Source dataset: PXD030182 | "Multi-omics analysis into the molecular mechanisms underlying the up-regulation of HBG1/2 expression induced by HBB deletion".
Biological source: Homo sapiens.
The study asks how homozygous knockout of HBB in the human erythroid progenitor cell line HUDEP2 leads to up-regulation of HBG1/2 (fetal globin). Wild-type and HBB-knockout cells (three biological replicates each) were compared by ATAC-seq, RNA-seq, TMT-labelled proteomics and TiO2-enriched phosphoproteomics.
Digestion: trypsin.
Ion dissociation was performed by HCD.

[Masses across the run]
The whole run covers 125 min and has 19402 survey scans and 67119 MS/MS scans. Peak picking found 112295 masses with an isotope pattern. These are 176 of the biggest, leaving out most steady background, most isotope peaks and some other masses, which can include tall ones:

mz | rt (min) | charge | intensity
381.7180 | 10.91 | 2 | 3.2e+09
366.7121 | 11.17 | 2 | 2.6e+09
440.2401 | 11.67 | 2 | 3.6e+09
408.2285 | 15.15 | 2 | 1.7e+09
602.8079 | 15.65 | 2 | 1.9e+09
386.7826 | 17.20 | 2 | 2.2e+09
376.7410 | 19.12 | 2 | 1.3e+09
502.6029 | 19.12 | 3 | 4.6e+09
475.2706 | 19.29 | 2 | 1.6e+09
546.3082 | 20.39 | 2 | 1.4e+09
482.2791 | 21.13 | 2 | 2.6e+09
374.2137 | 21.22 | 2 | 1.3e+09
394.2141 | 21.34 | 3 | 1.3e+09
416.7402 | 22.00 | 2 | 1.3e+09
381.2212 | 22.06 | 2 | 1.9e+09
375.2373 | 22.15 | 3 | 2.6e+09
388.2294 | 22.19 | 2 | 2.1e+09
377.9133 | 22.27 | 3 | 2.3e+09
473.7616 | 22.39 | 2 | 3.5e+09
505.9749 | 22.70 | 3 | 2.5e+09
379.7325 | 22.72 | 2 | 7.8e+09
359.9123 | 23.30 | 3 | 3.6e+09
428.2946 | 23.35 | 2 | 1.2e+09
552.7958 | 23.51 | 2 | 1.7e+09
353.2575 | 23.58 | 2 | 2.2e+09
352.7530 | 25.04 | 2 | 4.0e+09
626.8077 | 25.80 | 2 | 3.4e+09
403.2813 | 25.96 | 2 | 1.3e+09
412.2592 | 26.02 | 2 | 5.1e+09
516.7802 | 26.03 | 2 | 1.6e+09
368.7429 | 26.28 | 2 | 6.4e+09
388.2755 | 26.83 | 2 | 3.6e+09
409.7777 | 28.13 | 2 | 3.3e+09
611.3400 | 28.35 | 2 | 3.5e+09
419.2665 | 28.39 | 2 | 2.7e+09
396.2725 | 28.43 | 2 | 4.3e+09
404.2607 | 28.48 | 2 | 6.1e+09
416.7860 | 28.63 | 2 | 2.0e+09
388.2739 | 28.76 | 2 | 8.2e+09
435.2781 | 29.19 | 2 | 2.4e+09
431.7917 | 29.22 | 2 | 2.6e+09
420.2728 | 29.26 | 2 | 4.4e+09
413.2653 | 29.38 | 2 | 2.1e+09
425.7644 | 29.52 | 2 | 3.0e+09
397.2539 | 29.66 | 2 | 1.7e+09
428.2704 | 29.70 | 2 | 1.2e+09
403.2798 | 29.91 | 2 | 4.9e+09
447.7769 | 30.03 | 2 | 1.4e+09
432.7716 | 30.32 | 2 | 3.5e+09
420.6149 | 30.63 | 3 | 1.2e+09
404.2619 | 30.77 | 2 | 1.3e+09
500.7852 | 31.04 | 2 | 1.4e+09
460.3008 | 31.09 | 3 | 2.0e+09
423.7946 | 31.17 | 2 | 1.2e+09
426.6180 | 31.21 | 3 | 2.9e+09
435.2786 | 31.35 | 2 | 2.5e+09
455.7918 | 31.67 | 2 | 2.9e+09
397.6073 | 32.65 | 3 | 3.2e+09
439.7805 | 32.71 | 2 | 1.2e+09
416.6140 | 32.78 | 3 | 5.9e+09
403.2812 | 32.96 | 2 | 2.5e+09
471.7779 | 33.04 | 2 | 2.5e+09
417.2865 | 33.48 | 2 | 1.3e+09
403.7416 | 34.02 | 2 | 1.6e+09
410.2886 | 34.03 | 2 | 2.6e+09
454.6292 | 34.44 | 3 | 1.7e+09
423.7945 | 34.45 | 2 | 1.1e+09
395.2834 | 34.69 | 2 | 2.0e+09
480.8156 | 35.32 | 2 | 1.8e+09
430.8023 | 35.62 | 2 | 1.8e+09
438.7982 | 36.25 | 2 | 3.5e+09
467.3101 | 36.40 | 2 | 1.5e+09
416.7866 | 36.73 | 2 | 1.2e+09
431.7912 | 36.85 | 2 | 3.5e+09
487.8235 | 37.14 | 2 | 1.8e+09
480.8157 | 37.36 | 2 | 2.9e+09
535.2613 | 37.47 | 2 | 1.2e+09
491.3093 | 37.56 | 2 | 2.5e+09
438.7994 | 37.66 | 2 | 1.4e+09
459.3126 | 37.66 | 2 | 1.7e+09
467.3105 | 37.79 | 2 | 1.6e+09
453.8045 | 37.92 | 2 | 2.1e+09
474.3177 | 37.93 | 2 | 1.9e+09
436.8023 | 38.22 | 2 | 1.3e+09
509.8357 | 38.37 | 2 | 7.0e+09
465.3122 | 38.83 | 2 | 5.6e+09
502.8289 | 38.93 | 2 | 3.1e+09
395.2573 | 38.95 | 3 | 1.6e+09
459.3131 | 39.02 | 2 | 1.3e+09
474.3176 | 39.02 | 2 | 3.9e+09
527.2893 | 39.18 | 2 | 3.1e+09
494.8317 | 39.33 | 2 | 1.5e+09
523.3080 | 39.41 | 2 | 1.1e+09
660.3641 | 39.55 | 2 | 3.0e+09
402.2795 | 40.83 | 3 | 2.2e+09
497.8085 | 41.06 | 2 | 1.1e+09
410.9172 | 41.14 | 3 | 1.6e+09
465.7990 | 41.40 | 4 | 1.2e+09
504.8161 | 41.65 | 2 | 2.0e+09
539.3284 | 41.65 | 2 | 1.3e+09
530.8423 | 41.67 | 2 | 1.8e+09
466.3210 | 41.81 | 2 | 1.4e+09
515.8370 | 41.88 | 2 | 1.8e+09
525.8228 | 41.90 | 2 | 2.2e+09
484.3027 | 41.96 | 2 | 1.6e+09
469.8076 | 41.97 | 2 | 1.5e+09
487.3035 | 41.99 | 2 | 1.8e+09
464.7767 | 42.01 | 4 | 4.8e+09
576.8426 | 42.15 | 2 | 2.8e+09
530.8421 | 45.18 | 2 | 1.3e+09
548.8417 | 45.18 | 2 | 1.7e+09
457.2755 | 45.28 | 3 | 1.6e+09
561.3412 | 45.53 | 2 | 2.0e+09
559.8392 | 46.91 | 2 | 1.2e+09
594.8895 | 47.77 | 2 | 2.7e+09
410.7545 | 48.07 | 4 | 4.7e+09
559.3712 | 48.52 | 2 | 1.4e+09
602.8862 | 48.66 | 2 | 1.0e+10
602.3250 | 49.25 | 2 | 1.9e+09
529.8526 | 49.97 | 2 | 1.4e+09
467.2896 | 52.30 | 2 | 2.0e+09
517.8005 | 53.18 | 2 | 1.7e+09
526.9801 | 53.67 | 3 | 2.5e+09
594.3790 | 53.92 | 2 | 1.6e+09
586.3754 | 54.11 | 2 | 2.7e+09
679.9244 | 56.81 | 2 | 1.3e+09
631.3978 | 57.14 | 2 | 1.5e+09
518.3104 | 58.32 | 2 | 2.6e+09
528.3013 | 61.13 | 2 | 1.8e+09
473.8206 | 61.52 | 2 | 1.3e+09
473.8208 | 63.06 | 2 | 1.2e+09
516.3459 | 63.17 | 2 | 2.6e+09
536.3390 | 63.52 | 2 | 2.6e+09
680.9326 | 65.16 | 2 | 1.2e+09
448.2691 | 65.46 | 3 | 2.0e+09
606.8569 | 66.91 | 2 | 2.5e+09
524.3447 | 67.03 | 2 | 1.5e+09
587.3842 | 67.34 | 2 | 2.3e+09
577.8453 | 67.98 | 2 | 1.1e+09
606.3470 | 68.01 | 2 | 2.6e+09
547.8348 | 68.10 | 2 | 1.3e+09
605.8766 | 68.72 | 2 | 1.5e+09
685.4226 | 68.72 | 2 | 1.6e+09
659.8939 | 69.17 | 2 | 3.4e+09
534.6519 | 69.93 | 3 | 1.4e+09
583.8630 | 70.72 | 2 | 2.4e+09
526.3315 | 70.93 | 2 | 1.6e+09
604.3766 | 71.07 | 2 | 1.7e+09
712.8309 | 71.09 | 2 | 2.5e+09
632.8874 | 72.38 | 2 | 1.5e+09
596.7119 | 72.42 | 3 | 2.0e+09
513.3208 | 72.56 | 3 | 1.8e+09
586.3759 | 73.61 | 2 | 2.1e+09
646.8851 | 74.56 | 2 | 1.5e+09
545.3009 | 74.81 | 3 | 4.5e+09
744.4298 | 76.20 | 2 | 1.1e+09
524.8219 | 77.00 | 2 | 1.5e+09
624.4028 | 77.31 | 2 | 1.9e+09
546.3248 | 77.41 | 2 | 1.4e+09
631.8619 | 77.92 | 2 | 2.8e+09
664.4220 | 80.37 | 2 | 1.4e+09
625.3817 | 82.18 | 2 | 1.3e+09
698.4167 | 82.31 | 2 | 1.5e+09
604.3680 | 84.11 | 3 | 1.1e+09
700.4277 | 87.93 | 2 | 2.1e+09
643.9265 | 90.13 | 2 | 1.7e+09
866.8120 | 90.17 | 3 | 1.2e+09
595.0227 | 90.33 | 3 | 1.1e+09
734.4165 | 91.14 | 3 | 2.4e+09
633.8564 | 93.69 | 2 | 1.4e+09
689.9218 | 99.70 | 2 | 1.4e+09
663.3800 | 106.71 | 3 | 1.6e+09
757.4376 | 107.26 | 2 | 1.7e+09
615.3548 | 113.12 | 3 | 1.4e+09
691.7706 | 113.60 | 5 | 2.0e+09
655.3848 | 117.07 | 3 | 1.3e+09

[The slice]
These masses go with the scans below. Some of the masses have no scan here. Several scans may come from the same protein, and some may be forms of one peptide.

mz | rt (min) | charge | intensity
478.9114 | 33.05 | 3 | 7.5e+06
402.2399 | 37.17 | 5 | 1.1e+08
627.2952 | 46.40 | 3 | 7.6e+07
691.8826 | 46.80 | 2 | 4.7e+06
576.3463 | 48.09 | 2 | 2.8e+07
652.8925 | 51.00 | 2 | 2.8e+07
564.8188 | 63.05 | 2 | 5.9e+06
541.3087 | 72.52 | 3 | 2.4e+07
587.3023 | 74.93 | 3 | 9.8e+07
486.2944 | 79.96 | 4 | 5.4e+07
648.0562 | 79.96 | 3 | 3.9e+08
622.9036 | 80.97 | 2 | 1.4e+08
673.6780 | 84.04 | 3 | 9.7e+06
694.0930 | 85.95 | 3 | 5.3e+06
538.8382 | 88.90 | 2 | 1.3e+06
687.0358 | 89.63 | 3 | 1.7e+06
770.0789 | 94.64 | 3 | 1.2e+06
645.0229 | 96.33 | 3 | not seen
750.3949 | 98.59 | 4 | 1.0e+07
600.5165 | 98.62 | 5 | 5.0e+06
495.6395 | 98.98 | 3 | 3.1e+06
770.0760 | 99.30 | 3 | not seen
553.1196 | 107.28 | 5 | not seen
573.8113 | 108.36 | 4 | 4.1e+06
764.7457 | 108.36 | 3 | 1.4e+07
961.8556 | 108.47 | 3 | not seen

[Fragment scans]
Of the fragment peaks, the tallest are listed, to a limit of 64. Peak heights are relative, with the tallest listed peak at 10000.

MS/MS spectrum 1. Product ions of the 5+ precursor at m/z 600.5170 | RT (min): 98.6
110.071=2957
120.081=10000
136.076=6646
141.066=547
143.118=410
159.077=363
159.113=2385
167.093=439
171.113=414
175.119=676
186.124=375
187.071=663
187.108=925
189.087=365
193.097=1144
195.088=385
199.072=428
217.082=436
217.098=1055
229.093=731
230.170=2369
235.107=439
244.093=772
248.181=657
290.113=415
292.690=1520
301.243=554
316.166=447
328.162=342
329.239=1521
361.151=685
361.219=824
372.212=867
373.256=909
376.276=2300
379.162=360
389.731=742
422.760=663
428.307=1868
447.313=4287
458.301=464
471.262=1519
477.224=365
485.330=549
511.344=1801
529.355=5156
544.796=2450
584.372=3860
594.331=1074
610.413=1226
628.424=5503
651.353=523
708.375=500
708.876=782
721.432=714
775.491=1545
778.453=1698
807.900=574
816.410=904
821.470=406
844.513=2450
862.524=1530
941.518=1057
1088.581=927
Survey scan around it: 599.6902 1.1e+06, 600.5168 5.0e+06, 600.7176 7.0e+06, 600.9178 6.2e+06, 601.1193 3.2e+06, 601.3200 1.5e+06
Matches:
#1 [+229.1629]-VVTVFSVADGYSENNVFYGHHAK[+229.1629]	99%
Protein: WD repeat-containing protein 1 (WDR1, O75083)
Matched peaks:
- 110.071: imm. H
- 120.081: imm. F
- 136.076: imm. Y
- 143.118: internal VA-CO
- 159.077: internal AD-CO
- 159.113: internal SV-CO
- 167.093: internal GH-CO
- 171.113: internal VA
- 187.071: internal AD
- 187.108: internal SV
- 189.087: internal SE-CO
- 195.088: internal GH
- 199.072: internal SE-H2O
- 217.082: internal SE
- 217.098: internal FS-H2O
- 229.093: internal NN
- 230.170: tag ion
- 235.107: internal FS
- 244.093: internal EN
- 292.690: y(3)++
- 301.243: a(1)
- 328.162: internal NNV
- 329.239: b(1)
- 361.219: y(4)++
- 376.276: y(1)
- 389.731: y(5)++
- 428.307: b(2)
- 447.313: y(2)
- 471.262: y(6)++
- 511.344: b(3)-H2O
- 529.355: b(3)
- 544.796: y(7)++
- 584.372: y(3)
- 594.331: y(8)++
- 610.413: b(4)-H2O
- 628.424: b(4)
- 651.353: y(9)++
- 708.375: y(10)++
- 708.876: y(10)++ isotope
- 721.432: y(4)
- 775.491: b(5)
- 778.453: y(5)
- 807.900: y(12)-NH3++
- 816.410: y(12)++
- 844.513: b(6)-H2O
- 862.524: b(6)
- 941.518: y(6)
- 1088.581: y(7)

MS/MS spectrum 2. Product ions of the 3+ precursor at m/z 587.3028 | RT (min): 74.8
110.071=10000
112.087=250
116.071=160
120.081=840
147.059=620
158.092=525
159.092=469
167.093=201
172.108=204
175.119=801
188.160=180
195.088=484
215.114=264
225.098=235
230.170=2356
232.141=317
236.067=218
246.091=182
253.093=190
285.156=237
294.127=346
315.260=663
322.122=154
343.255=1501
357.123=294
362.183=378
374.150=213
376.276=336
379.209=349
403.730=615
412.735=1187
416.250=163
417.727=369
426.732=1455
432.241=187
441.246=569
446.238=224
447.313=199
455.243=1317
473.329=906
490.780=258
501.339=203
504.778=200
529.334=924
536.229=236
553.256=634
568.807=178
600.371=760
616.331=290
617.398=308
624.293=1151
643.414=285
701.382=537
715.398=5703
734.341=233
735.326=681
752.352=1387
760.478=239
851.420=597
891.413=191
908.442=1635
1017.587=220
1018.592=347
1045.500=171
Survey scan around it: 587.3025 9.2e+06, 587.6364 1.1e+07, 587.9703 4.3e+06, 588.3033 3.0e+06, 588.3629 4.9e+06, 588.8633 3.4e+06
Matches:
#1 [+229.1629]-LWADHGVQAC[+71.0371]FGR	90%
Protein: Guanine nucleotide-binding protein G(i) subunit alpha-2 (GNAI2, P04899)
Matched peaks:
- 110.071: imm. H
- 112.087: imm. R-NH3
- 120.081: imm. F
- 158.092: y(1)-NH3
- 159.092: imm. W
- 167.093: internal HG-CO
- 175.119: y(1)
- 195.088: internal HG
- 215.114: y(2)-NH3
- 225.098: internal DH-CO
- 230.170: tag ion
- 232.141: y(2)
- 246.091: internal AC[+71.0371]
- 253.093: internal DH
- 285.156: internal GVQ
- 294.127: internal C[+71.0371]F-CO
- 315.260: a(1)
- 322.122: internal C[+71.0371]F
- 343.255: b(1)
- 362.183: y(3)-NH3
- 374.150: internal QAC[+71.0371]
- 379.209: y(3)
- 417.727: b(5)-H2O++
- 426.732: b(5)++
- 446.238: b(6)-H2O++
- 455.243: b(6)++
- 501.339: a(2)
- 504.778: b(7)++
- 529.334: b(2)
- 536.229: y(4)-NH3
- 553.256: y(4)
- 568.807: b(8)++
- 600.371: b(3)
- 624.293: y(5)
- 715.398: b(4)
- 735.326: y(6)-NH3
- 752.352: y(6)
- 851.420: y(7)
- 891.413: y(8)-NH3
- 908.442: y(8)
- 1045.500: y(9)

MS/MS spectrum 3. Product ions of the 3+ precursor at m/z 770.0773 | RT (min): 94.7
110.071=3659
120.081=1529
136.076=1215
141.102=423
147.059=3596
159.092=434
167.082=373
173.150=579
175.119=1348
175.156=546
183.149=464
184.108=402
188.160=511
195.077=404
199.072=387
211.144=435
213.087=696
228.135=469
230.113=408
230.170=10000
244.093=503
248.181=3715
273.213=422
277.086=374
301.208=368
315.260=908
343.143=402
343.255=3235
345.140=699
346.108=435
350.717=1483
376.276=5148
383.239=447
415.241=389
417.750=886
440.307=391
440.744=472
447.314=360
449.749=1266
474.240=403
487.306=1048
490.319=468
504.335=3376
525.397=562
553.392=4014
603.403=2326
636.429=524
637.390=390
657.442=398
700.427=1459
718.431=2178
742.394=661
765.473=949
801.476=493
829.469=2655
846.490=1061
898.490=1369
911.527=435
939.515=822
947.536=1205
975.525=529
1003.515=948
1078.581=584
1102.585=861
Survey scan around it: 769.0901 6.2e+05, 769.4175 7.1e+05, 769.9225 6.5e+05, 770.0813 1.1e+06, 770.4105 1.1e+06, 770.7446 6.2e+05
Matches:
#1 [+229.1629]-LPLM[+15.9949]EC[+71.0371]VQMTQDVQK[+229.1629]	90%
Protein: ATP-dependent 6-phosphofructokinase, platelet type (PFKP, Q01813)
Matched peaks:
- 183.149: internal PL-CO
- 211.144: internal PL
- 228.135: internal VQ
- 230.113: internal TQ
- 230.170: tag ion
- 244.093: internal QD
- 277.086: internal M[+15.9949]E
- 315.260: a(1)
- 343.255: b(1)
- 345.140: internal TQD
- 350.717: y(4)-H2O++
- 376.276: y(1)
- 440.307: b(2)
- 487.306: y(2)-NH3
- 504.335: y(2)
- 525.397: a(3)
- 553.392: b(3)
- 603.403: y(3)
- 636.429: b(4)-CH4SO
- 700.427: b(4)
- 718.431: y(4)
- 765.473: b(5)-CH4SO
- 801.476: a(5)
- 829.469: b(5)
- 846.490: y(5)
- 939.515: b(6)-CH4SO
- 947.536: y(6)
- 975.525: a(6)
- 1003.515: b(6)
- 1078.581: y(7)
- 1102.585: b(7)

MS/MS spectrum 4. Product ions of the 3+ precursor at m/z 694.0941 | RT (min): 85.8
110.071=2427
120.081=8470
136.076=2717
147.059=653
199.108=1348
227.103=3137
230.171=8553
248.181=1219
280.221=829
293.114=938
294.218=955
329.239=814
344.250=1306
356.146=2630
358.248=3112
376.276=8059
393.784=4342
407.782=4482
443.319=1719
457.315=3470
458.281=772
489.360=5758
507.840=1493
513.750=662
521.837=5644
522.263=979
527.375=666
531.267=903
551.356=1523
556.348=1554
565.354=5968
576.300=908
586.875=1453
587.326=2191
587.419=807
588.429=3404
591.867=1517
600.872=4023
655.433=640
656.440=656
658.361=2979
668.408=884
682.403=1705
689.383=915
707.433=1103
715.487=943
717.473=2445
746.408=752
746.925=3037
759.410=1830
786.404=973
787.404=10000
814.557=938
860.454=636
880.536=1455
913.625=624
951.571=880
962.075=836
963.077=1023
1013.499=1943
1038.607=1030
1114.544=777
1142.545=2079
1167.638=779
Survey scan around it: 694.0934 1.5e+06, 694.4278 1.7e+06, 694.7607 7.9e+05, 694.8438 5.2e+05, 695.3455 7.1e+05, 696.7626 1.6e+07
Matches:
#1 [+229.1629]-K[+229.1629]QVVESAYEVIK[+229.1629]	99%
Protein: L-lactate dehydrogenase A chain (LDHA, P00338)
Matched peaks:
- 136.076: imm. Y
- 230.171: tag ion
- 293.114: internal YE
- 294.218: b(1)++
- 358.248: b(2)++
- 376.276: y(1)
- 407.782: b(3)++
- 457.315: b(4)++
- 489.360: y(2)
- 521.837: b(5)++
- 556.348: b(6)-H2O++
- 565.354: b(6)++
- 588.429: y(3)
- 591.867: b(7)-H2O++
- 600.872: b(7)++
- 682.403: b(8)++
- 715.487: b(2)
- 717.473: y(4)
- 746.925: b(9)++
- 814.557: b(3)
- 880.536: y(5)
- 913.625: b(4)
- 951.571: y(6)
- 1038.607: y(7)
- 1167.638: y(8)

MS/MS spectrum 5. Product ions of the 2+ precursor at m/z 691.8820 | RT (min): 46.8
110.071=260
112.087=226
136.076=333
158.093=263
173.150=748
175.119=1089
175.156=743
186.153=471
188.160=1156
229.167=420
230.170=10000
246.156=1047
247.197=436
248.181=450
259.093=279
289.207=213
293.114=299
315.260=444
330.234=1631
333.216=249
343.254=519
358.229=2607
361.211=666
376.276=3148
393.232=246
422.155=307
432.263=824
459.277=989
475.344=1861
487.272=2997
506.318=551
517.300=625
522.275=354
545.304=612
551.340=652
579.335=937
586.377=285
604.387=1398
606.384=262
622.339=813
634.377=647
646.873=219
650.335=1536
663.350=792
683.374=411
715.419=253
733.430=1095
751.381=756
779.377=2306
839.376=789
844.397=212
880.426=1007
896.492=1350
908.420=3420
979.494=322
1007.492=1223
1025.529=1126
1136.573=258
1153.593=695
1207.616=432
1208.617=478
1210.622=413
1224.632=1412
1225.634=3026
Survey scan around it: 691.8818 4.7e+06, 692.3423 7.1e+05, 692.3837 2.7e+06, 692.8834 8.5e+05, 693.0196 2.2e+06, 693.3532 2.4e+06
Matches:
#1 [+229.1629]-QEYEEVK[+229.1629]	99%
Protein: Structural maintenance of chromosomes protein 5 (SMC5, Q8IY18)
Matched peaks:
- 136.076: imm. Y
- 230.170: tag ion
- 259.093: internal EE
- 293.114: internal EY
- 330.234: a(1)
- 358.229: b(1)
- 376.276: y(1)
- 422.155: internal EYE
- 459.277: a(2)
- 475.344: y(2)
- 487.272: b(2)
- 586.377: y(3)-H2O
- 604.387: y(3)
- 622.339: a(3)
- 650.335: b(3)
- 683.374: precursor-NH3++
- 715.419: y(4)-H2O
- 733.430: y(4)
- 751.381: a(4)
- 779.377: b(4)
- 880.426: a(5)
- 896.492: y(5)
- 908.420: b(5)
- 979.494: a(6)
- 1007.492: b(6)
- 1025.529: y(6)

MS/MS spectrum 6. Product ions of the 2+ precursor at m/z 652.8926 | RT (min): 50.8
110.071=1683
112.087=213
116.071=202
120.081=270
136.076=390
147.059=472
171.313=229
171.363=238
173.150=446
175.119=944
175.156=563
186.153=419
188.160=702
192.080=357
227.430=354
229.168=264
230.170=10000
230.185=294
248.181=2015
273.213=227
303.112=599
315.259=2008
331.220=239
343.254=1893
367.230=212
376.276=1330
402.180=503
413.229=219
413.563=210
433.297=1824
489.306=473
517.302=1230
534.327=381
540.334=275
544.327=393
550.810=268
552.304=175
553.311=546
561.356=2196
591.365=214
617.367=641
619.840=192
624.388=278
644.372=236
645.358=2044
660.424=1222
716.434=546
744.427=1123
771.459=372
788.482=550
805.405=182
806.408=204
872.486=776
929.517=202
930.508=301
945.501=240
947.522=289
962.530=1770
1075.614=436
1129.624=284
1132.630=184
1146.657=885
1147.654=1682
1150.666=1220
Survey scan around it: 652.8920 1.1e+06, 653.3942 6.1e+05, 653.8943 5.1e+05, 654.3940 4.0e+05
Matches:
#1 [+229.1629]-IC[+71.0371]QVQGK[+229.1629]	90%
Protein: Serine/threonine-protein phosphatase 4 regulatory subunit 3B (PPP4R3B, Q5MIZ7) (or a close relative)
Matched peaks:
- 230.170: tag ion
- 315.259: a(1)
- 343.254: b(1)
- 376.276: y(1)
- 402.180: internal C[+71.0371]QV
- 433.297: y(2)
- 489.306: a(2)
- 517.302: b(2)
- 544.327: y(3)-NH3
- 561.356: y(3)
- 617.367: a(3)
- 645.358: b(3)
- 660.424: y(4)
- 716.434: a(4)
- 744.427: b(4)
- 771.459: y(5)-NH3
- 788.482: y(5)
- 872.486: b(5)
- 945.501: y(6)-NH3
- 962.530: y(6)

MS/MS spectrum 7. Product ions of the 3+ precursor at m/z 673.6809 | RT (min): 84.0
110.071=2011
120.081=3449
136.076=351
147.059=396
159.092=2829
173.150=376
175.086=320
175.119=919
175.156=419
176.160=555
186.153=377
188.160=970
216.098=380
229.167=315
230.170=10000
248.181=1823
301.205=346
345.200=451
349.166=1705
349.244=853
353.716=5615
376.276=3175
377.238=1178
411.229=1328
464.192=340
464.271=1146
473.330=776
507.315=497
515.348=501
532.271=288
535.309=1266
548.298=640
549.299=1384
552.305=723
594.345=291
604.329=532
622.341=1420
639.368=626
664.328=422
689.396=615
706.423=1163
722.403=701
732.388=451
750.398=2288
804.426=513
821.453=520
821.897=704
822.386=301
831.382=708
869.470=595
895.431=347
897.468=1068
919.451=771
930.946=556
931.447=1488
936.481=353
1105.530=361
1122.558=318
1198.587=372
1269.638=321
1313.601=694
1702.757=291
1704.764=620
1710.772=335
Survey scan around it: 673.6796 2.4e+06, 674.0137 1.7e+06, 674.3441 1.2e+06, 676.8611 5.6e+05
Matches:
#1 [+229.1629]-FSASQFWDDC[+71.0371]RK[+229.1629]	90%
Protein: Long-chain fatty acid transport protein 2 (SLC27A2, O14975)
Matched peaks:
- 120.081: imm. F
- 159.092: imm. W
- 216.098: internal SQ
- 230.170: tag ion
- 345.200: y(3)-NH3++
- 349.244: a(1)
- 353.716: y(3)++
- 376.276: y(1)
- 377.238: b(1)
- 411.229: y(4)++
- 464.271: b(2)
- 507.315: a(3)
- 515.348: y(2)-NH3
- 535.309: b(3)
- 594.345: a(4)
- 604.329: b(4)-H2O
- 622.341: b(4)
- 689.396: y(3)-NH3
- 706.423: y(3)
- 722.403: a(5)
- 732.388: b(5)-H2O
- 750.398: b(5)
- 804.426: y(4)-NH3
- 821.453: y(4)
- 821.897: y(11)++
- 822.386: b(11)++
- 869.470: a(6)
- 897.468: b(6)
- 919.451: y(5)-NH3
- 936.481: y(5)
- 1105.530: y(6)-NH3
- 1122.558: y(6)
- 1269.638: y(7)
- 1313.601: b(9)

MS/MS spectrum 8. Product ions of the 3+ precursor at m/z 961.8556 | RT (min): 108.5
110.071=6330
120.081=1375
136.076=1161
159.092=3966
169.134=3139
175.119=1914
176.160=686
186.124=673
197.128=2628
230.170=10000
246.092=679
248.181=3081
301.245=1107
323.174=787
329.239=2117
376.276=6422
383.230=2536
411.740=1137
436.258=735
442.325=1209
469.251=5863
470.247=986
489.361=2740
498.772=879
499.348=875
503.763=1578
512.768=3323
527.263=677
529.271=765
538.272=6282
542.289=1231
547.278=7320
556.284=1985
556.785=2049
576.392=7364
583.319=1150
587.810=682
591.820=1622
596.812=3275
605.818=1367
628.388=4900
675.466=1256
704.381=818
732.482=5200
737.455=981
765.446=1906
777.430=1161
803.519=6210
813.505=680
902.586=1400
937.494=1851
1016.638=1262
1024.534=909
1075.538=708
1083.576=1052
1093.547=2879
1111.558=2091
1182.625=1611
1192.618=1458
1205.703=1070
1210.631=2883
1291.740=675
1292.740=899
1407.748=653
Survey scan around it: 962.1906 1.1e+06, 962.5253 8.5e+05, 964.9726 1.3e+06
Matches:
#1 [+229.1629]-VLGEHGDSSVPVWSGMNVAGVSLK[+229.1629]	99%
Protein: L-lactate dehydrogenase A chain (LDHA, P00338)
Matched peaks:
- 110.071: imm. H
- 159.092: imm. W
- 169.134: internal VP-CO
- 197.128: internal VP
- 230.170: tag ion
- 246.092: internal MN
- 301.245: a(1)
- 329.239: b(1)
- 376.276: y(1)
- 383.230: b(5)++
- 411.740: b(6)++
- 442.325: b(2)
- 469.251: b(7)++
- 489.361: y(2)
- 499.348: b(3)
- 503.763: b(8)-H2O++
- 512.768: b(8)++
- 527.263: internal PVWSG
- 547.278: b(9)-H2O++
- 556.284: b(9)++
- 556.785: b(9)++ isotope
- 576.392: y(3)
- 596.812: b(10)-H2O++
- 605.818: b(10)++
- 628.388: b(4)
- 675.466: y(4)
- 732.482: y(5)
- 737.455: a(5)
- 765.446: b(5)
- 803.519: y(6)
- 902.586: y(7)
- 937.494: b(7)
- 1016.638: y(8)
- 1024.534: b(8)
- 1093.547: b(9)-H2O
- 1111.558: b(9)
- 1192.618: b(10)-H2O
- 1210.631: b(10)
- 1291.740: y(11)
- 1292.740: y(11) isotope

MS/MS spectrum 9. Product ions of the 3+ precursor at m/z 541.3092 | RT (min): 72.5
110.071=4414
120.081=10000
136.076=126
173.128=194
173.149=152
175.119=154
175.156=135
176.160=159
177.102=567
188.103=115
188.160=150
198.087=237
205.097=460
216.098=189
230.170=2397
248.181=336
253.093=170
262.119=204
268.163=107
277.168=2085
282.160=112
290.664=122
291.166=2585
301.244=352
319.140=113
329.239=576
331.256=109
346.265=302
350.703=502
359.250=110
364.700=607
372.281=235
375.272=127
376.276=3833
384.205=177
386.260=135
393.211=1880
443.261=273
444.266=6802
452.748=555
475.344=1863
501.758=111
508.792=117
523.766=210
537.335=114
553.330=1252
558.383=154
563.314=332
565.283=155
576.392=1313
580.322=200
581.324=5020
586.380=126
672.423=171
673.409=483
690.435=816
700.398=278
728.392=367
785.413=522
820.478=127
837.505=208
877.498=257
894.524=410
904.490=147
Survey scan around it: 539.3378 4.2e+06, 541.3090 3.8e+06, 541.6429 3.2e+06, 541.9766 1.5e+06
Matches:
#1 [+229.1629]-VDHFGFNTVK[+229.1629]	99%
Protein: Lysosomal Pro-X carboxypeptidase (PRCP, P42785)
Matched peaks:
- 110.071: imm. H
- 120.081: imm. F
- 177.102: internal FG-CO
- 188.103: internal NT-CO
- 198.087: internal NT-H2O
- 205.097: internal FG
- 216.098: internal NT
- 230.170: tag ion
- 253.093: internal DH
- 262.119: internal FN
- 282.160: b(3)-H2O++
- 291.166: b(3)++
- 301.244: a(1)
- 319.140: internal GFN
- 329.239: b(1)
- 359.250: y(1)-NH3
- 364.700: b(4)++
- 376.276: y(1)
- 384.205: b(5)-H2O++
- 393.211: b(5)++
- 444.266: b(2)
- 475.344: y(2)
- 523.766: b(7)++
- 553.330: a(3)
- 558.383: y(3)-H2O
- 563.314: b(3)-H2O
- 565.283: b(8)-H2O++
- 576.392: y(3)
- 581.324: b(3)
- 672.423: y(4)-H2O
- 673.409: y(4)-NH3
- 690.435: y(4)
- 700.398: a(4)
- 728.392: b(4)
- 785.413: b(5)
- 820.478: y(5)-NH3
- 837.505: y(5)
- 877.498: y(6)-NH3
- 894.524: y(6)

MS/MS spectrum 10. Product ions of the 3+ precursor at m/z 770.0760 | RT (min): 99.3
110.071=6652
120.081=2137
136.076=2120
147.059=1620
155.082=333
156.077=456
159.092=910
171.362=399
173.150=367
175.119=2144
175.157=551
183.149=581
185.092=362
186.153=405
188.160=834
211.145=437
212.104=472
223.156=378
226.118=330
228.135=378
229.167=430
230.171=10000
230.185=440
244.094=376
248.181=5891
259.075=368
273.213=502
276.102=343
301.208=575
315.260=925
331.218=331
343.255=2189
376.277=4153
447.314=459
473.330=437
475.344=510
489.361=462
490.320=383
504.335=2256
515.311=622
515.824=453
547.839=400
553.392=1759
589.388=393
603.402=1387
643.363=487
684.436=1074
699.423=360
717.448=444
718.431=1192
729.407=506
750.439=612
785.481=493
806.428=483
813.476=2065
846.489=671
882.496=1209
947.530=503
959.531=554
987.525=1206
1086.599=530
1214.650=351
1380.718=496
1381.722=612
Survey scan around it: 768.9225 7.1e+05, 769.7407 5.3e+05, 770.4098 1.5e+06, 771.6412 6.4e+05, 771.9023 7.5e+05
The same precursor as scan 3, but 5 min later. A modification may sit on another residue here, which would move the fragments between the two sites. Recurring here: scan 3's b(1), b(3), y(1), y(2), y(3), y(4), y(5) and y(6).
Matches:
#1 [+229.1629]-LPLMEC[+71.0371]VQM[+15.9949]TQDVQK[+229.1629]	90%
Protein: ATP-dependent 6-phosphofructokinase, platelet type (PFKP, Q01813)
Matched peaks:
- 230.171: tag ion
- 315.260: a(1)
- 343.255: b(1)
- 376.277: y(1)
- 504.335: y(2)
- 553.392: b(3)
- 603.402: y(3)
- 684.436: b(4)
- 718.431: y(4)
- 785.481: a(5)
- 813.476: b(5)
- 846.489: y(5)
- 947.530: y(6)
- 959.531: a(6)
- 987.525: b(6)
- 1086.599: b(7)
- 1214.650: b(8)

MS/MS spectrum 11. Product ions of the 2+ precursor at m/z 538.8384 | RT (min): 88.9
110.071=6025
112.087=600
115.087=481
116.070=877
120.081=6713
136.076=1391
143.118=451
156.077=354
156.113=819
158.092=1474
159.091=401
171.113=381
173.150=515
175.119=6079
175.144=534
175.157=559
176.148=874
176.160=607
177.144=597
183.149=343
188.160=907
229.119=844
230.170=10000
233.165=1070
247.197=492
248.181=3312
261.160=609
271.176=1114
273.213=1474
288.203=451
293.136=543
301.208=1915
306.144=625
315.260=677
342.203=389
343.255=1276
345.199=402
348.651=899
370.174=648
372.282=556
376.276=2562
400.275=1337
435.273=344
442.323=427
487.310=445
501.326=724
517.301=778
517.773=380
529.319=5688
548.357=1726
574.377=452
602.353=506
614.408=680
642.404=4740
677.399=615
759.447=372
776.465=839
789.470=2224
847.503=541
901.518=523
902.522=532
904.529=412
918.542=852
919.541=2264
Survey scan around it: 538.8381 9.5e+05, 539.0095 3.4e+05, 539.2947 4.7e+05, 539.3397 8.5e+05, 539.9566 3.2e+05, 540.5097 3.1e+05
Matches:
#1 [+229.1629]-AVELFIR	99%
Protein: Protein zyg-11 homolog A (ZYG11A, Q6WRX3) (or a close relative)
Matched peaks:
- 112.087: imm. R-NH3
- 120.081: imm. F
- 158.092: y(1)-NH3
- 175.119: y(1)
- 229.119: internal VE
- 230.170: tag ion
- 233.165: internal LF-CO
- 261.160: internal LF
- 271.176: y(2)-NH3
- 273.213: a(1)
- 288.203: y(2)
- 301.208: b(1)
- 342.203: internal VEL
- 372.282: a(2)
- 400.275: b(2)
- 435.273: y(3)
- 501.326: a(3)
- 529.319: b(3)
- 548.357: y(4)
- 614.408: a(4)
- 642.404: b(4)
- 677.399: y(5)
- 759.447: y(6)-NH3
- 776.465: y(6)
- 789.470: b(5)

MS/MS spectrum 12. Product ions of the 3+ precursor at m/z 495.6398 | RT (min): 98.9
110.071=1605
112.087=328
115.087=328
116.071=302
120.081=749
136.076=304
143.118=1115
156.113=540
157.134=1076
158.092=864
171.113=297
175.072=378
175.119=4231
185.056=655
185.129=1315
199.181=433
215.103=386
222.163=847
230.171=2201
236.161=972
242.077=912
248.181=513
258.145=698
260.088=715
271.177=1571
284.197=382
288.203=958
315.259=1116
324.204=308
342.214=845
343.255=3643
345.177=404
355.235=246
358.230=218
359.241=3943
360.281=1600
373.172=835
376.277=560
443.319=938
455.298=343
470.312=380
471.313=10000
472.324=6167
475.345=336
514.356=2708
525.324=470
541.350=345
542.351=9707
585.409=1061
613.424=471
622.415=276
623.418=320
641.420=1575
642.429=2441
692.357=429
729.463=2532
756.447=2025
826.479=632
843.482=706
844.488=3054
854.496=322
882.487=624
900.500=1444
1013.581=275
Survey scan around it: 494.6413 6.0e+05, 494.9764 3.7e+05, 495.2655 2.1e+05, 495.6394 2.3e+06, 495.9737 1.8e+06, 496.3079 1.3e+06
Matches:
#1 [+229.1629]-LQAVDSGLIALR	99%
Protein: Structural maintenance of chromosomes protein 5 (SMC5, Q8IY18)
Matched peaks:
- 112.087: imm. R-NH3
- 143.118: internal AV-CO
- 157.134: internal IA-CO
- 158.092: y(1)-NH3
- 171.113: internal AV
- 175.119: y(1)
- 185.129: internal IA
- 215.103: internal VD
- 230.171: tag ion
- 242.077: internal DSG-H2O
- 258.145: internal SGL
- 260.088: internal DSG
- 271.177: y(2)-NH3
- 284.197: internal GLI
- 288.203: y(2)
- 315.259: a(1)
- 342.214: y(3)-NH3
- 343.255: b(1)
- 355.235: internal GLIA
- 359.241: y(3)
- 373.172: internal AVDS
- 443.319: a(2)
- 455.298: y(4)-NH3
- 471.313: b(2)
- 472.324: y(4)
- 514.356: a(3)
- 525.324: b(3)-NH3
- 542.351: b(3)
- 585.409: y(5)
- 613.424: a(4)
- 641.420: b(4)
- 642.429: y(6)
- 729.463: y(7)
- 756.447: b(5)
- 826.479: y(8)-H2O
- 843.482: b(6)
- 844.488: y(8)
- 882.487: b(7)-H2O
- 900.500: b(7)
- 1013.581: b(8)

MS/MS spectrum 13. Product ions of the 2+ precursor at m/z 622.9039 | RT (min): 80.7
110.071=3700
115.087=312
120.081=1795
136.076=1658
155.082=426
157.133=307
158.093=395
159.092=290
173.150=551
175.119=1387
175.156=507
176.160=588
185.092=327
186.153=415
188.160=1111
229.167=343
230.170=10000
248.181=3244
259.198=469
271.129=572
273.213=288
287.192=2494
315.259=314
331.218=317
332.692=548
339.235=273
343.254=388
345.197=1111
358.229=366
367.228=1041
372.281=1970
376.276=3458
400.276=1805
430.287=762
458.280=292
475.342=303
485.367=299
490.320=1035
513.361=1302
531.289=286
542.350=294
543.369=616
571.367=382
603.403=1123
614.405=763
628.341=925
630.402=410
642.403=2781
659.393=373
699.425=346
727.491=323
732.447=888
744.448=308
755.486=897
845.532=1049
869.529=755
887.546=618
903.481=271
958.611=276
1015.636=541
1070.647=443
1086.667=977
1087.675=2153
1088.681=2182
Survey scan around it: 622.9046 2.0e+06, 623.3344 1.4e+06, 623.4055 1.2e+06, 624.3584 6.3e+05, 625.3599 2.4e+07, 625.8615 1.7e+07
Matches:
#1 [+229.1629]-GILELNK[+229.1629]	50%
#2 [+229.1629]-GILEINK[+229.1629]	50%
Protein: Serine/threonine-protein kinase SIK2 (SIK2, Q9H0K1) (or a close relative)
Matched peaks for the first candidate:
- 230.170: tag ion
- 259.198: a(1)
- 287.192: b(1)
- 372.281: a(2)
- 376.276: y(1)
- 400.276: b(2)
- 485.367: a(3)
- 490.320: y(2)
- 513.361: b(3)
- 603.403: y(3)
- 614.405: a(4)
- 642.403: b(4)
- 727.491: a(5)
- 732.447: y(4)
- 755.486: b(5)
- 845.532: y(5)
- 869.529: b(6)
- 958.611: y(6)

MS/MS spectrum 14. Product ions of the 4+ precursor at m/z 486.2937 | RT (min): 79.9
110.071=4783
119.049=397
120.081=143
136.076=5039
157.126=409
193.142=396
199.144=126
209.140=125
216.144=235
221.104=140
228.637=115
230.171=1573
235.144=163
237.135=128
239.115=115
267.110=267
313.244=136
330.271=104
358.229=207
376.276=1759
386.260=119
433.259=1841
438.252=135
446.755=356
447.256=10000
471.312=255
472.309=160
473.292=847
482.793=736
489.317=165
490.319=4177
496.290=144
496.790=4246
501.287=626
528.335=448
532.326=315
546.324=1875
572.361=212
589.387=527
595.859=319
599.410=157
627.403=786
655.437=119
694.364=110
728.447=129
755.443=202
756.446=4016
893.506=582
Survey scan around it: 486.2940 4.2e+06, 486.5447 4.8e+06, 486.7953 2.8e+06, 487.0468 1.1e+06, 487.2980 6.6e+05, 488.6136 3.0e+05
Matches:
#1 [+229.1629]-QIGVEHVVVYVNK[+229.1629]	99%
Protein: Elongation factor Tu, mitochondrial (TUFM, P49411)
Matched peaks:
- 110.071: imm. H
- 136.076: imm. Y
- 199.144: internal VV
- 209.140: internal HV-CO
- 230.171: tag ion
- 237.135: internal HV
- 239.115: internal EH-CO
- 267.110: internal EH
- 358.229: b(1)
- 376.276: y(1)
- 438.252: b(6)-H2O++
- 447.256: b(6)++
- 471.312: b(2)
- 472.309: y(2)-H2O
- 473.292: y(2)-NH3
- 490.319: y(2)
- 496.790: b(7)++
- 528.335: b(3)
- 546.324: b(8)++
- 572.361: y(3)-NH3
- 589.387: y(3)
- 595.859: b(9)++
- 599.410: a(4)
- 627.403: b(4)
- 728.447: a(5)
- 756.446: b(5)
- 893.506: b(6)

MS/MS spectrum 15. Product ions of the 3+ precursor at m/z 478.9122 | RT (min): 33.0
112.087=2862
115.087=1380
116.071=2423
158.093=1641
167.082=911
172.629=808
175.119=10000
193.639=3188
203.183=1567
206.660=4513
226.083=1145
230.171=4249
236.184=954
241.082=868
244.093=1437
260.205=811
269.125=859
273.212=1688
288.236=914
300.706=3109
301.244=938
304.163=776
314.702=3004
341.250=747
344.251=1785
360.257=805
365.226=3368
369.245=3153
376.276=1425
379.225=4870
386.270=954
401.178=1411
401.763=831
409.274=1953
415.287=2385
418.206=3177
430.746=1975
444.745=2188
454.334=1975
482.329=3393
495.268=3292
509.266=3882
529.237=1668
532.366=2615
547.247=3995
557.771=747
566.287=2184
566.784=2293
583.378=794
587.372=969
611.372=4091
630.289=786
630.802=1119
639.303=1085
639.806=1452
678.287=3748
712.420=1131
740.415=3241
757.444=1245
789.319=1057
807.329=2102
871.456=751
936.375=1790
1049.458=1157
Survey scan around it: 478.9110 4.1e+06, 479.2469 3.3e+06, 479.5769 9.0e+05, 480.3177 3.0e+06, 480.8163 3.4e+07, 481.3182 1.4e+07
Matches:
#1 [+229.1629]-RIEEMENER	99%
Protein: Structural maintenance of chromosomes protein 5 (SMC5, Q8IY18)
Matched peaks:
- 112.087: imm. R-NH3
- 158.093: y(1)-NH3
- 175.119: y(1)
- 193.639: b(1)++
- 226.083: internal EN-H2O
- 230.171: tag ion
- 244.093: internal EN
- 304.163: y(2)
- 314.702: b(3)++
- 379.225: b(4)++
- 386.270: b(1)
- 401.178: y(3)-NH3
- 418.206: y(3)
- 444.745: b(5)++
- 482.329: b(2)-NH3
- 509.266: b(6)++
- 529.237: y(4)-H2O
- 547.247: y(4)
- 557.771: b(7)-NH3++
- 566.287: b(7)++
- 566.784: b(7)++ isotope
- 611.372: b(3)-NH3
- 678.287: y(5)
- 740.415: b(4)-NH3
- 757.444: b(4)
- 789.319: y(6)-H2O
- 807.329: y(6)
- 871.456: b(5)-NH3
- 936.375: y(7)
- 1049.458: y(8)

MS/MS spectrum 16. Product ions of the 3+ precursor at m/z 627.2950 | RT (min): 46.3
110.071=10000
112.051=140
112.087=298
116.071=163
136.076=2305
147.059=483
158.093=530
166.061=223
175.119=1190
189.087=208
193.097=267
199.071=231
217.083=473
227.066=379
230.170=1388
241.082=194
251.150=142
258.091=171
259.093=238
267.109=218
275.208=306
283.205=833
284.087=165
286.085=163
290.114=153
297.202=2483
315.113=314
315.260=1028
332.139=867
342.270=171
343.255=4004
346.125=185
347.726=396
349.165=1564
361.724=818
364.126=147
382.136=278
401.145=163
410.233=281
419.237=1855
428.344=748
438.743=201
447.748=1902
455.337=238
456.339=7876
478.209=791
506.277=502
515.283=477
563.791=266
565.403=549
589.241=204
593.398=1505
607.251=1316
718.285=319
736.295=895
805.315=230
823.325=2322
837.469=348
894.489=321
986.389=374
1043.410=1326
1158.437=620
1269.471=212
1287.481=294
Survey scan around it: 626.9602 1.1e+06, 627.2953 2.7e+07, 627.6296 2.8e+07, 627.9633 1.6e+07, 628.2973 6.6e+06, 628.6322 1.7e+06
Matches:
#1 [+229.1629]-IIHEDGYSEEEC[+71.0371]R	90%
Protein: Guanine nucleotide-binding protein G(i) subunit alpha-2 (GNAI2, P04899)
Matched peaks:
- 110.071: imm. H
- 112.087: imm. R-NH3
- 136.076: imm. Y
- 158.093: y(1)-NH3
- 175.119: y(1)
- 189.087: internal SE-CO
- 199.071: internal SE-H2O
- 217.083: internal SE
- 230.170: tag ion
- 241.082: internal EE-H2O
- 251.150: internal IH
- 259.093: internal EE
- 267.109: internal HE
- 297.202: b(3)++
- 315.260: a(1)
- 332.139: y(2)-NH3
- 343.255: b(1)
- 346.125: internal SEE
- 349.165: y(2)
- 361.724: b(4)++
- 364.126: internal HED-H2O
- 382.136: internal HED
- 410.233: b(5)-H2O++
- 419.237: b(5)++
- 428.344: a(2)
- 438.743: b(6)-H2O++
- 447.748: b(6)++
- 456.339: b(2)
- 478.209: y(3)
- 563.791: b(8)-H2O++
- 565.403: a(3)
- 589.241: y(4)-H2O
- 593.398: b(3)
- 607.251: y(4)
- 718.285: y(5)-H2O
- 736.295: y(5)
- 805.315: y(6)-H2O
- 823.325: y(6)
- 837.469: b(5)
- 894.489: b(6)
- 986.389: y(7)
- 1043.410: y(8)
- 1158.437: y(9)
- 1269.471: y(10)-H2O
- 1287.481: y(10)

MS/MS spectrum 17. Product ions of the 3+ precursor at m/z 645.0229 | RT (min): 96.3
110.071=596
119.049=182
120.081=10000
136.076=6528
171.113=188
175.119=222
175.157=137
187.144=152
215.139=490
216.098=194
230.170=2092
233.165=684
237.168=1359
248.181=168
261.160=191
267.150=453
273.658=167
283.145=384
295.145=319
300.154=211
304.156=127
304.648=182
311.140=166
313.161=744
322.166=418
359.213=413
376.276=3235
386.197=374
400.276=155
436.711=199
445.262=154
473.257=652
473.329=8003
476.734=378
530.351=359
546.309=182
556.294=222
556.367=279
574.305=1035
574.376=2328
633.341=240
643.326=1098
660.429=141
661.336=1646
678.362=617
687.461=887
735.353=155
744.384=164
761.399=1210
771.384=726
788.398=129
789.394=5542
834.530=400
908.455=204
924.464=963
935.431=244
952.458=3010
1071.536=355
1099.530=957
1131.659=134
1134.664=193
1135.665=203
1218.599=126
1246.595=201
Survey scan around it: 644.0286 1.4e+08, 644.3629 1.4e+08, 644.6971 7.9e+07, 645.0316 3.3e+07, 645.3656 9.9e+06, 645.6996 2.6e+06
Matches:
#1 [+229.1629]-ENTSQYFFITPK[+229.1629]	99%
Protein: Structural maintenance of chromosomes protein 5 (SMC5, Q8IY18)
Matched peaks:
- 120.081: imm. F
- 136.076: imm. Y
- 187.144: internal IT-CO
- 215.139: internal IT
- 216.098: internal NT
- 230.170: tag ion
- 233.165: internal FI-CO
- 237.168: y(2)++
- 261.160: internal FI
- 267.150: internal FF-CO
- 283.145: internal YF-CO
- 295.145: internal FF
- 311.140: internal YF
- 359.213: b(1)
- 376.276: y(1)
- 445.262: a(2)
- 473.257: b(2)
- 473.329: y(2)
- 546.309: a(3)
- 556.294: b(3)-H2O
- 556.367: y(3)-H2O
- 574.305: b(3)
- 574.376: y(3)
- 633.341: a(4)
- 643.326: b(4)-H2O
- 661.336: b(4)
- 687.461: y(4)
- 761.399: a(5)
- 771.384: b(5)-H2O
- 789.394: b(5)
- 834.530: y(5)
- 924.464: a(6)
- 935.431: b(6)-NH3
- 952.458: b(6)
- 1071.536: a(7)
- 1099.530: b(7)
- 1218.599: a(8)
- 1246.595: b(8)

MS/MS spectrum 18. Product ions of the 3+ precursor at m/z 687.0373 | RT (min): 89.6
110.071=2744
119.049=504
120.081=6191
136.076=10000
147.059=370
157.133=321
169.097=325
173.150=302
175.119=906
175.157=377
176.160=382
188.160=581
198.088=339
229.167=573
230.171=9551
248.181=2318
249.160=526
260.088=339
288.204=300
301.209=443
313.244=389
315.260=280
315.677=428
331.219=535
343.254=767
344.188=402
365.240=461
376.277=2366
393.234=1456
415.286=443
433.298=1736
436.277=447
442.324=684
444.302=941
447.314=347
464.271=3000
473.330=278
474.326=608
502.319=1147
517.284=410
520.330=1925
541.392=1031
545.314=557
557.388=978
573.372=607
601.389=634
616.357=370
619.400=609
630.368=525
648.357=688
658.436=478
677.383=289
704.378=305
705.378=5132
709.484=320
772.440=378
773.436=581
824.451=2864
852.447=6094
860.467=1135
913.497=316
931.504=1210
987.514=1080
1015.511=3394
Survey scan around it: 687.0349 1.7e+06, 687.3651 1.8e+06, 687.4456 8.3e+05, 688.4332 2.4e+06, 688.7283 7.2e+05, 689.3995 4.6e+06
Matches:
#1 [+229.1629]-YAPSGFYIASGD[-18.0106]VSGK[+229.1629]	75%
#2 [+229.1629]-YAPSGFYIAS[-18.0106]GDVSGK[+229.1629]	10%
Protein: WD repeat-containing protein 1 (WDR1, O75083)
Matched peaks for the first candidate:
- 120.081: imm. F
- 136.076: imm. Y
- 169.097: internal AP
- 230.171: tag ion
- 365.240: a(1)
- 376.277: y(1)
- 393.234: b(1)
- 415.286: y(2)-H2O
- 433.298: y(2)
- 436.277: a(2)
- 464.271: b(2)
- 502.319: y(3)-H2O
- 520.330: y(3)
- 601.389: y(4)-H2O
- 619.400: y(4)
- 648.357: b(4)
- 677.383: a(5)
- 705.378: b(5)
- 773.436: y(6)
- 824.451: a(6)
- 852.447: b(6)
- 860.467: y(7)
- 913.497: y(8)-H2O
- 931.504: y(8)
- 987.514: a(7)
- 1015.511: b(7)

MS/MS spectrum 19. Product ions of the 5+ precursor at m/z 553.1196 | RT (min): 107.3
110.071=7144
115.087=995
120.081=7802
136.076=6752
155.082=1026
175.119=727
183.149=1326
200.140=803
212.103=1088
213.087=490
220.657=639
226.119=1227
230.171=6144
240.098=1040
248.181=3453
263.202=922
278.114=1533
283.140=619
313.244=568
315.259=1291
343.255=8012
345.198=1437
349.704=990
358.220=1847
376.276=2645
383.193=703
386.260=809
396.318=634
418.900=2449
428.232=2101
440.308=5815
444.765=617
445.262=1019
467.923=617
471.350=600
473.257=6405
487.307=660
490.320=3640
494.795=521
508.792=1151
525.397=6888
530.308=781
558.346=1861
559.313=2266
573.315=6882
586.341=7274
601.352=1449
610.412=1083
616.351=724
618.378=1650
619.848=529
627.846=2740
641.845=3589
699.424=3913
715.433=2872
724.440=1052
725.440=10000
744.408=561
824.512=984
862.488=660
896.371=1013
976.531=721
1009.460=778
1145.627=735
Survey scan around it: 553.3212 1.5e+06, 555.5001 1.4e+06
Matches:
#1 [+229.1629]-DQLIYNLLK[+229.1629]EEQTPQNK[+229.1629]	99%
Protein: L-lactate dehydrogenase A chain (LDHA, P00338)
Matched peaks:
- 136.076: imm. Y
- 230.171: tag ion
- 345.198: b(1)
- 349.704: y(4)-NH3++
- 358.220: y(4)++
- 376.276: y(1)
- 445.262: a(2)
- 473.257: b(2)
- 490.320: y(2)
- 558.346: a(3)
- 586.341: b(3)
- 601.352: y(3)-NH3
- 616.351: internal K[+229.1629]EE
- 618.378: y(3)
- 699.424: b(4)
- 715.433: y(4)
- 744.408: internal K[+229.1629]EEQ
- 862.488: b(5)
- 976.531: b(6)

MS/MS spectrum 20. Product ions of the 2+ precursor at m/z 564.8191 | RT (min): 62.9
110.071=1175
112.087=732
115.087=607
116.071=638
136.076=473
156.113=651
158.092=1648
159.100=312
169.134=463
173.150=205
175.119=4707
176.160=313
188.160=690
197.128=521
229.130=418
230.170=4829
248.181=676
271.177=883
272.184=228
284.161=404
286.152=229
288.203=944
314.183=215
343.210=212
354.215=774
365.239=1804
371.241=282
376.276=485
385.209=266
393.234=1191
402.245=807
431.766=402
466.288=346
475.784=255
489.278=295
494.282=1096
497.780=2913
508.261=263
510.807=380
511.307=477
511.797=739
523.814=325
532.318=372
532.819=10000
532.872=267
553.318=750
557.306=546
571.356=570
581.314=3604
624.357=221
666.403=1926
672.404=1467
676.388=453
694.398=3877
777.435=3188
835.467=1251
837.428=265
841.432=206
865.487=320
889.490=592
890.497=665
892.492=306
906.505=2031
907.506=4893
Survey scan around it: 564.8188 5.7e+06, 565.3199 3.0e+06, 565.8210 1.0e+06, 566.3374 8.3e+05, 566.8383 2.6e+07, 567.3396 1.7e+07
Matches:
#1 [+229.1629]-YTSLM[+15.9949]LR	99%
Protein: WD repeat-containing protein 1 (WDR1, O75083)
Matched peaks:
- 112.087: imm. R-NH3
- 136.076: imm. Y
- 158.092: y(1)-NH3
- 175.119: y(1)
- 230.170: tag ion
- 271.177: y(2)-NH3
- 288.203: y(2)
- 365.239: a(1)
- 371.241: y(3)-CH4SO
- 393.234: b(1)
- 466.288: a(2)
- 494.282: b(2)
- 532.819: precursor-CH4SO++
- 553.318: a(3)
- 571.356: y(5)-CH4SO
- 581.314: b(3)
- 666.403: a(4)
- 672.404: y(6)-CH4SO
- 676.388: b(4)-H2O
- 694.398: b(4)
- 777.435: b(5)-CH4SO
- 841.432: b(5)

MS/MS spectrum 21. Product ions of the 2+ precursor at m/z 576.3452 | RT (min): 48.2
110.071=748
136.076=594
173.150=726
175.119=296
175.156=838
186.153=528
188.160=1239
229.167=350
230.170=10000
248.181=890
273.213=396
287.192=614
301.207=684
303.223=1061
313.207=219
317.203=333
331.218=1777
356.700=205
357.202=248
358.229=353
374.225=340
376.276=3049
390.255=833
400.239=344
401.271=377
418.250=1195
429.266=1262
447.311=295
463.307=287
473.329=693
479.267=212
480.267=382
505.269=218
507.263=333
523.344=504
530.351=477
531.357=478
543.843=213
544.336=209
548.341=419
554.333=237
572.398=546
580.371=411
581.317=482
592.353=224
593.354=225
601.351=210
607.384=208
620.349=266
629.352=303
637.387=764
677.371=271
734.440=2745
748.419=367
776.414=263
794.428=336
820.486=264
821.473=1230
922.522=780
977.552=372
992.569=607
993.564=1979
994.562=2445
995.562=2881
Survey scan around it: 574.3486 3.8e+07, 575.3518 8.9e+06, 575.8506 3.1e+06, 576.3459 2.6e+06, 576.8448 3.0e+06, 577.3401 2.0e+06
Matches:
#1 [+229.1629]-TSPGGFK[+229.1629]	99%
Protein: Serine/threonine-protein phosphatase 4 regulatory subunit 3B (PPP4R3B, Q5MIZ7)
Matched peaks:
- 230.170: tag ion
- 303.223: a(1)
- 331.218: b(1)
- 376.276: y(1)
- 390.255: a(2)
- 400.239: b(2)-H2O
- 418.250: b(2)
- 523.344: y(2)
- 580.371: y(3)
- 601.351: a(5)
- 629.352: b(5)
- 637.387: y(4)
- 734.440: y(5)
- 748.419: a(6)
- 776.414: b(6)
- 821.473: y(6)

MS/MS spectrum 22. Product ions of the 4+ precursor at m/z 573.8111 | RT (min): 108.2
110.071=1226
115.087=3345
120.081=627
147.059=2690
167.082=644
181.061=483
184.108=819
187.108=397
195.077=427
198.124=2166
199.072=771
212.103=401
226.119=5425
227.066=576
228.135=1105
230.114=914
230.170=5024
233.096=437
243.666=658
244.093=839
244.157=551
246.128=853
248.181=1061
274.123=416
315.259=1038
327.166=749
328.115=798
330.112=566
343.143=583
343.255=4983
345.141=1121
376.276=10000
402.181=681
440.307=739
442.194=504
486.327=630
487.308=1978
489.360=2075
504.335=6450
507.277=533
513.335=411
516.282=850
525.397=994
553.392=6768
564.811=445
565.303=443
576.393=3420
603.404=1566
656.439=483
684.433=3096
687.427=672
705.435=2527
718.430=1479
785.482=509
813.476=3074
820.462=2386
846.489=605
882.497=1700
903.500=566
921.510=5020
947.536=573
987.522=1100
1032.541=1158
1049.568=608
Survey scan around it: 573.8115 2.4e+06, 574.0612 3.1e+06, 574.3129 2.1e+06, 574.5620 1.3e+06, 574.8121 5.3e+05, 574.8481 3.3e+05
Against scan 10, the neutral mass is about 15.99 Da lighter. Recurring here: scan 10's b(5), b(6), y(1), y(2), y(3), y(4), y(5) and y(6).
Matches:
#1 [+229.1629]-LPLMEC[+71.0371]VQMTQDVQK[+229.1629]	90%
Protein: ATP-dependent 6-phosphofructokinase, platelet type (PFKP, Q01813)
Matched peaks:
- 212.103: internal TQ-H2O
- 228.135: internal VQ
- 230.114: internal TQ
- 230.170: tag ion
- 233.096: internal MT
- 244.093: internal QD
- 244.157: y(2)-NH3++
- 246.128: internal C[+71.0371]V-CO
- 274.123: internal C[+71.0371]V
- 315.259: a(1)
- 343.255: b(1)
- 345.141: internal TQD
- 376.276: y(1)
- 402.181: internal C[+71.0371]VQ
- 440.307: b(2)
- 486.327: y(2)-H2O
- 487.308: y(2)-NH3
- 504.335: y(2)
- 525.397: a(3)
- 553.392: b(3)
- 603.404: y(3)
- 656.439: a(4)
- 684.433: b(4)
- 718.430: y(4)
- 785.482: a(5)
- 813.476: b(5)
- 846.489: y(5)
- 947.536: y(6)
- 987.522: b(6)

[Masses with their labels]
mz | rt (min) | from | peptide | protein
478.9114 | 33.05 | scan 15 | [+229.1629]-RIEEMENER | SMC5
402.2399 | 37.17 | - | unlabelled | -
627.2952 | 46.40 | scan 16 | [+229.1629]-IIHEDGYSEEEC[+71.0371]R | GNAI2
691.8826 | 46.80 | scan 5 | [+229.1629]-QEYEEVK[+229.1629] | SMC5
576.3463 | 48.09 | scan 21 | [+229.1629]-TSPGGFK[+229.1629] | PPP4R3B
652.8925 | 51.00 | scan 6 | [+229.1629]-IC[+71.0371]QVQGK[+229.1629] | PPP4R3B (or a close relative)
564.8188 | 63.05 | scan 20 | [+229.1629]-YTSLM[+15.9949]LR | WDR1
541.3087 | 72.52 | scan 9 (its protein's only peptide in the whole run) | [+229.1629]-VDHFGFNTVK[+229.1629] | PRCP (rests on one peptide)
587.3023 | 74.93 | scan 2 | [+229.1629]-LWADHGVQAC[+71.0371]FGR | GNAI2
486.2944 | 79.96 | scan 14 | [+229.1629]-QIGVEHVVVYVNK[+229.1629] | TUFM
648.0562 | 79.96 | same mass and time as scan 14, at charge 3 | [+229.1629]-QIGVEHVVVYVNK[+229.1629] | TUFM
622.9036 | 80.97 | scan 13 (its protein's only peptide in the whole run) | [+229.1629]-GILELNK[+229.1629] (I or L uncertain) | SIK2 (or a close relative) (rests on one peptide)
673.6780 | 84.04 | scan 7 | [+229.1629]-FSASQFWDDC[+71.0371]RK[+229.1629] | SLC27A2
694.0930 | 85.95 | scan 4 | [+229.1629]-K[+229.1629]QVVESAYEVIK[+229.1629] | LDHA
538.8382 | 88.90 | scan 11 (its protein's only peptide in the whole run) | [+229.1629]-AVELFIR | ZYG11A (or a close relative) (rests on one peptide)
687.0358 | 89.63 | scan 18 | [+229.1629]-YAPSGFYIASGD[-18.0106]VSGK[+229.1629] (site uncertain) | WDR1
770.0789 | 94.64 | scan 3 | [+229.1629]-LPLM[+15.9949]EC[+71.0371]VQMTQDVQK[+229.1629] | PFKP
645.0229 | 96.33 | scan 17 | [+229.1629]-ENTSQYFFITPK[+229.1629] | SMC5
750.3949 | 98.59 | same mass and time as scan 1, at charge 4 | [+229.1629]-VVTVFSVADGYSENNVFYGHHAK[+229.1629] | WDR1
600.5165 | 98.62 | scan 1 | [+229.1629]-VVTVFSVADGYSENNVFYGHHAK[+229.1629] | WDR1
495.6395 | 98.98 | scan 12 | [+229.1629]-LQAVDSGLIALR | SMC5
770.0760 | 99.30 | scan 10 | [+229.1629]-LPLMEC[+71.0371]VQM[+15.9949]TQDVQK[+229.1629] | PFKP
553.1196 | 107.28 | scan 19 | [+229.1629]-DQLIYNLLK[+229.1629]EEQTPQNK[+229.1629] | LDHA
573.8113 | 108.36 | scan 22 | [+229.1629]-LPLMEC[+71.0371]VQMTQDVQK[+229.1629] | PFKP
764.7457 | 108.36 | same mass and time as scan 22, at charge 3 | [+229.1629]-LPLMEC[+71.0371]VQMTQDVQK[+229.1629] | PFKP
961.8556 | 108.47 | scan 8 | [+229.1629]-VLGEHGDSSVPVWSGMNVAGVSLK[+229.1629] | LDHA

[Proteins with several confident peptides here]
- Scans 1, 18 and 20: 3 peptides of WD repeat-containing protein 1 (WDR1, O75083). These scans cover residues 66-81, 390-396 and 512-534 of its 606 residues.
- Scans 2 and 16: 2 peptides of Guanine nucleotide-binding protein G(i) subunit alpha-2 (GNAI2, P04899). These scans cover residues 55-67 and 131-143 of its 355 residues.
- Scans 4, 8 and 19: 3 peptides of L-lactate dehydrogenase A chain (LDHA, P00338). These scans cover residues 6-22, 189-212 and 232-243 of its 332 residues.
- Scans 5, 12, 15 and 17: 4 peptides of Structural maintenance of chromosomes protein 5 (SMC5, Q8IY18). These scans cover residues 280-286, 309-317, 666-677 and 1044-1055 of its 1101 residues.
- Scans 6 and 21: 2 peptides of Serine/threonine-protein phosphatase 4 regulatory subunit 3B (PPP4R3B, Q5MIZ7). These scans cover residues 97-103 and 767-773 of its 849 residues. 1 of the peptides could also come from a close relative.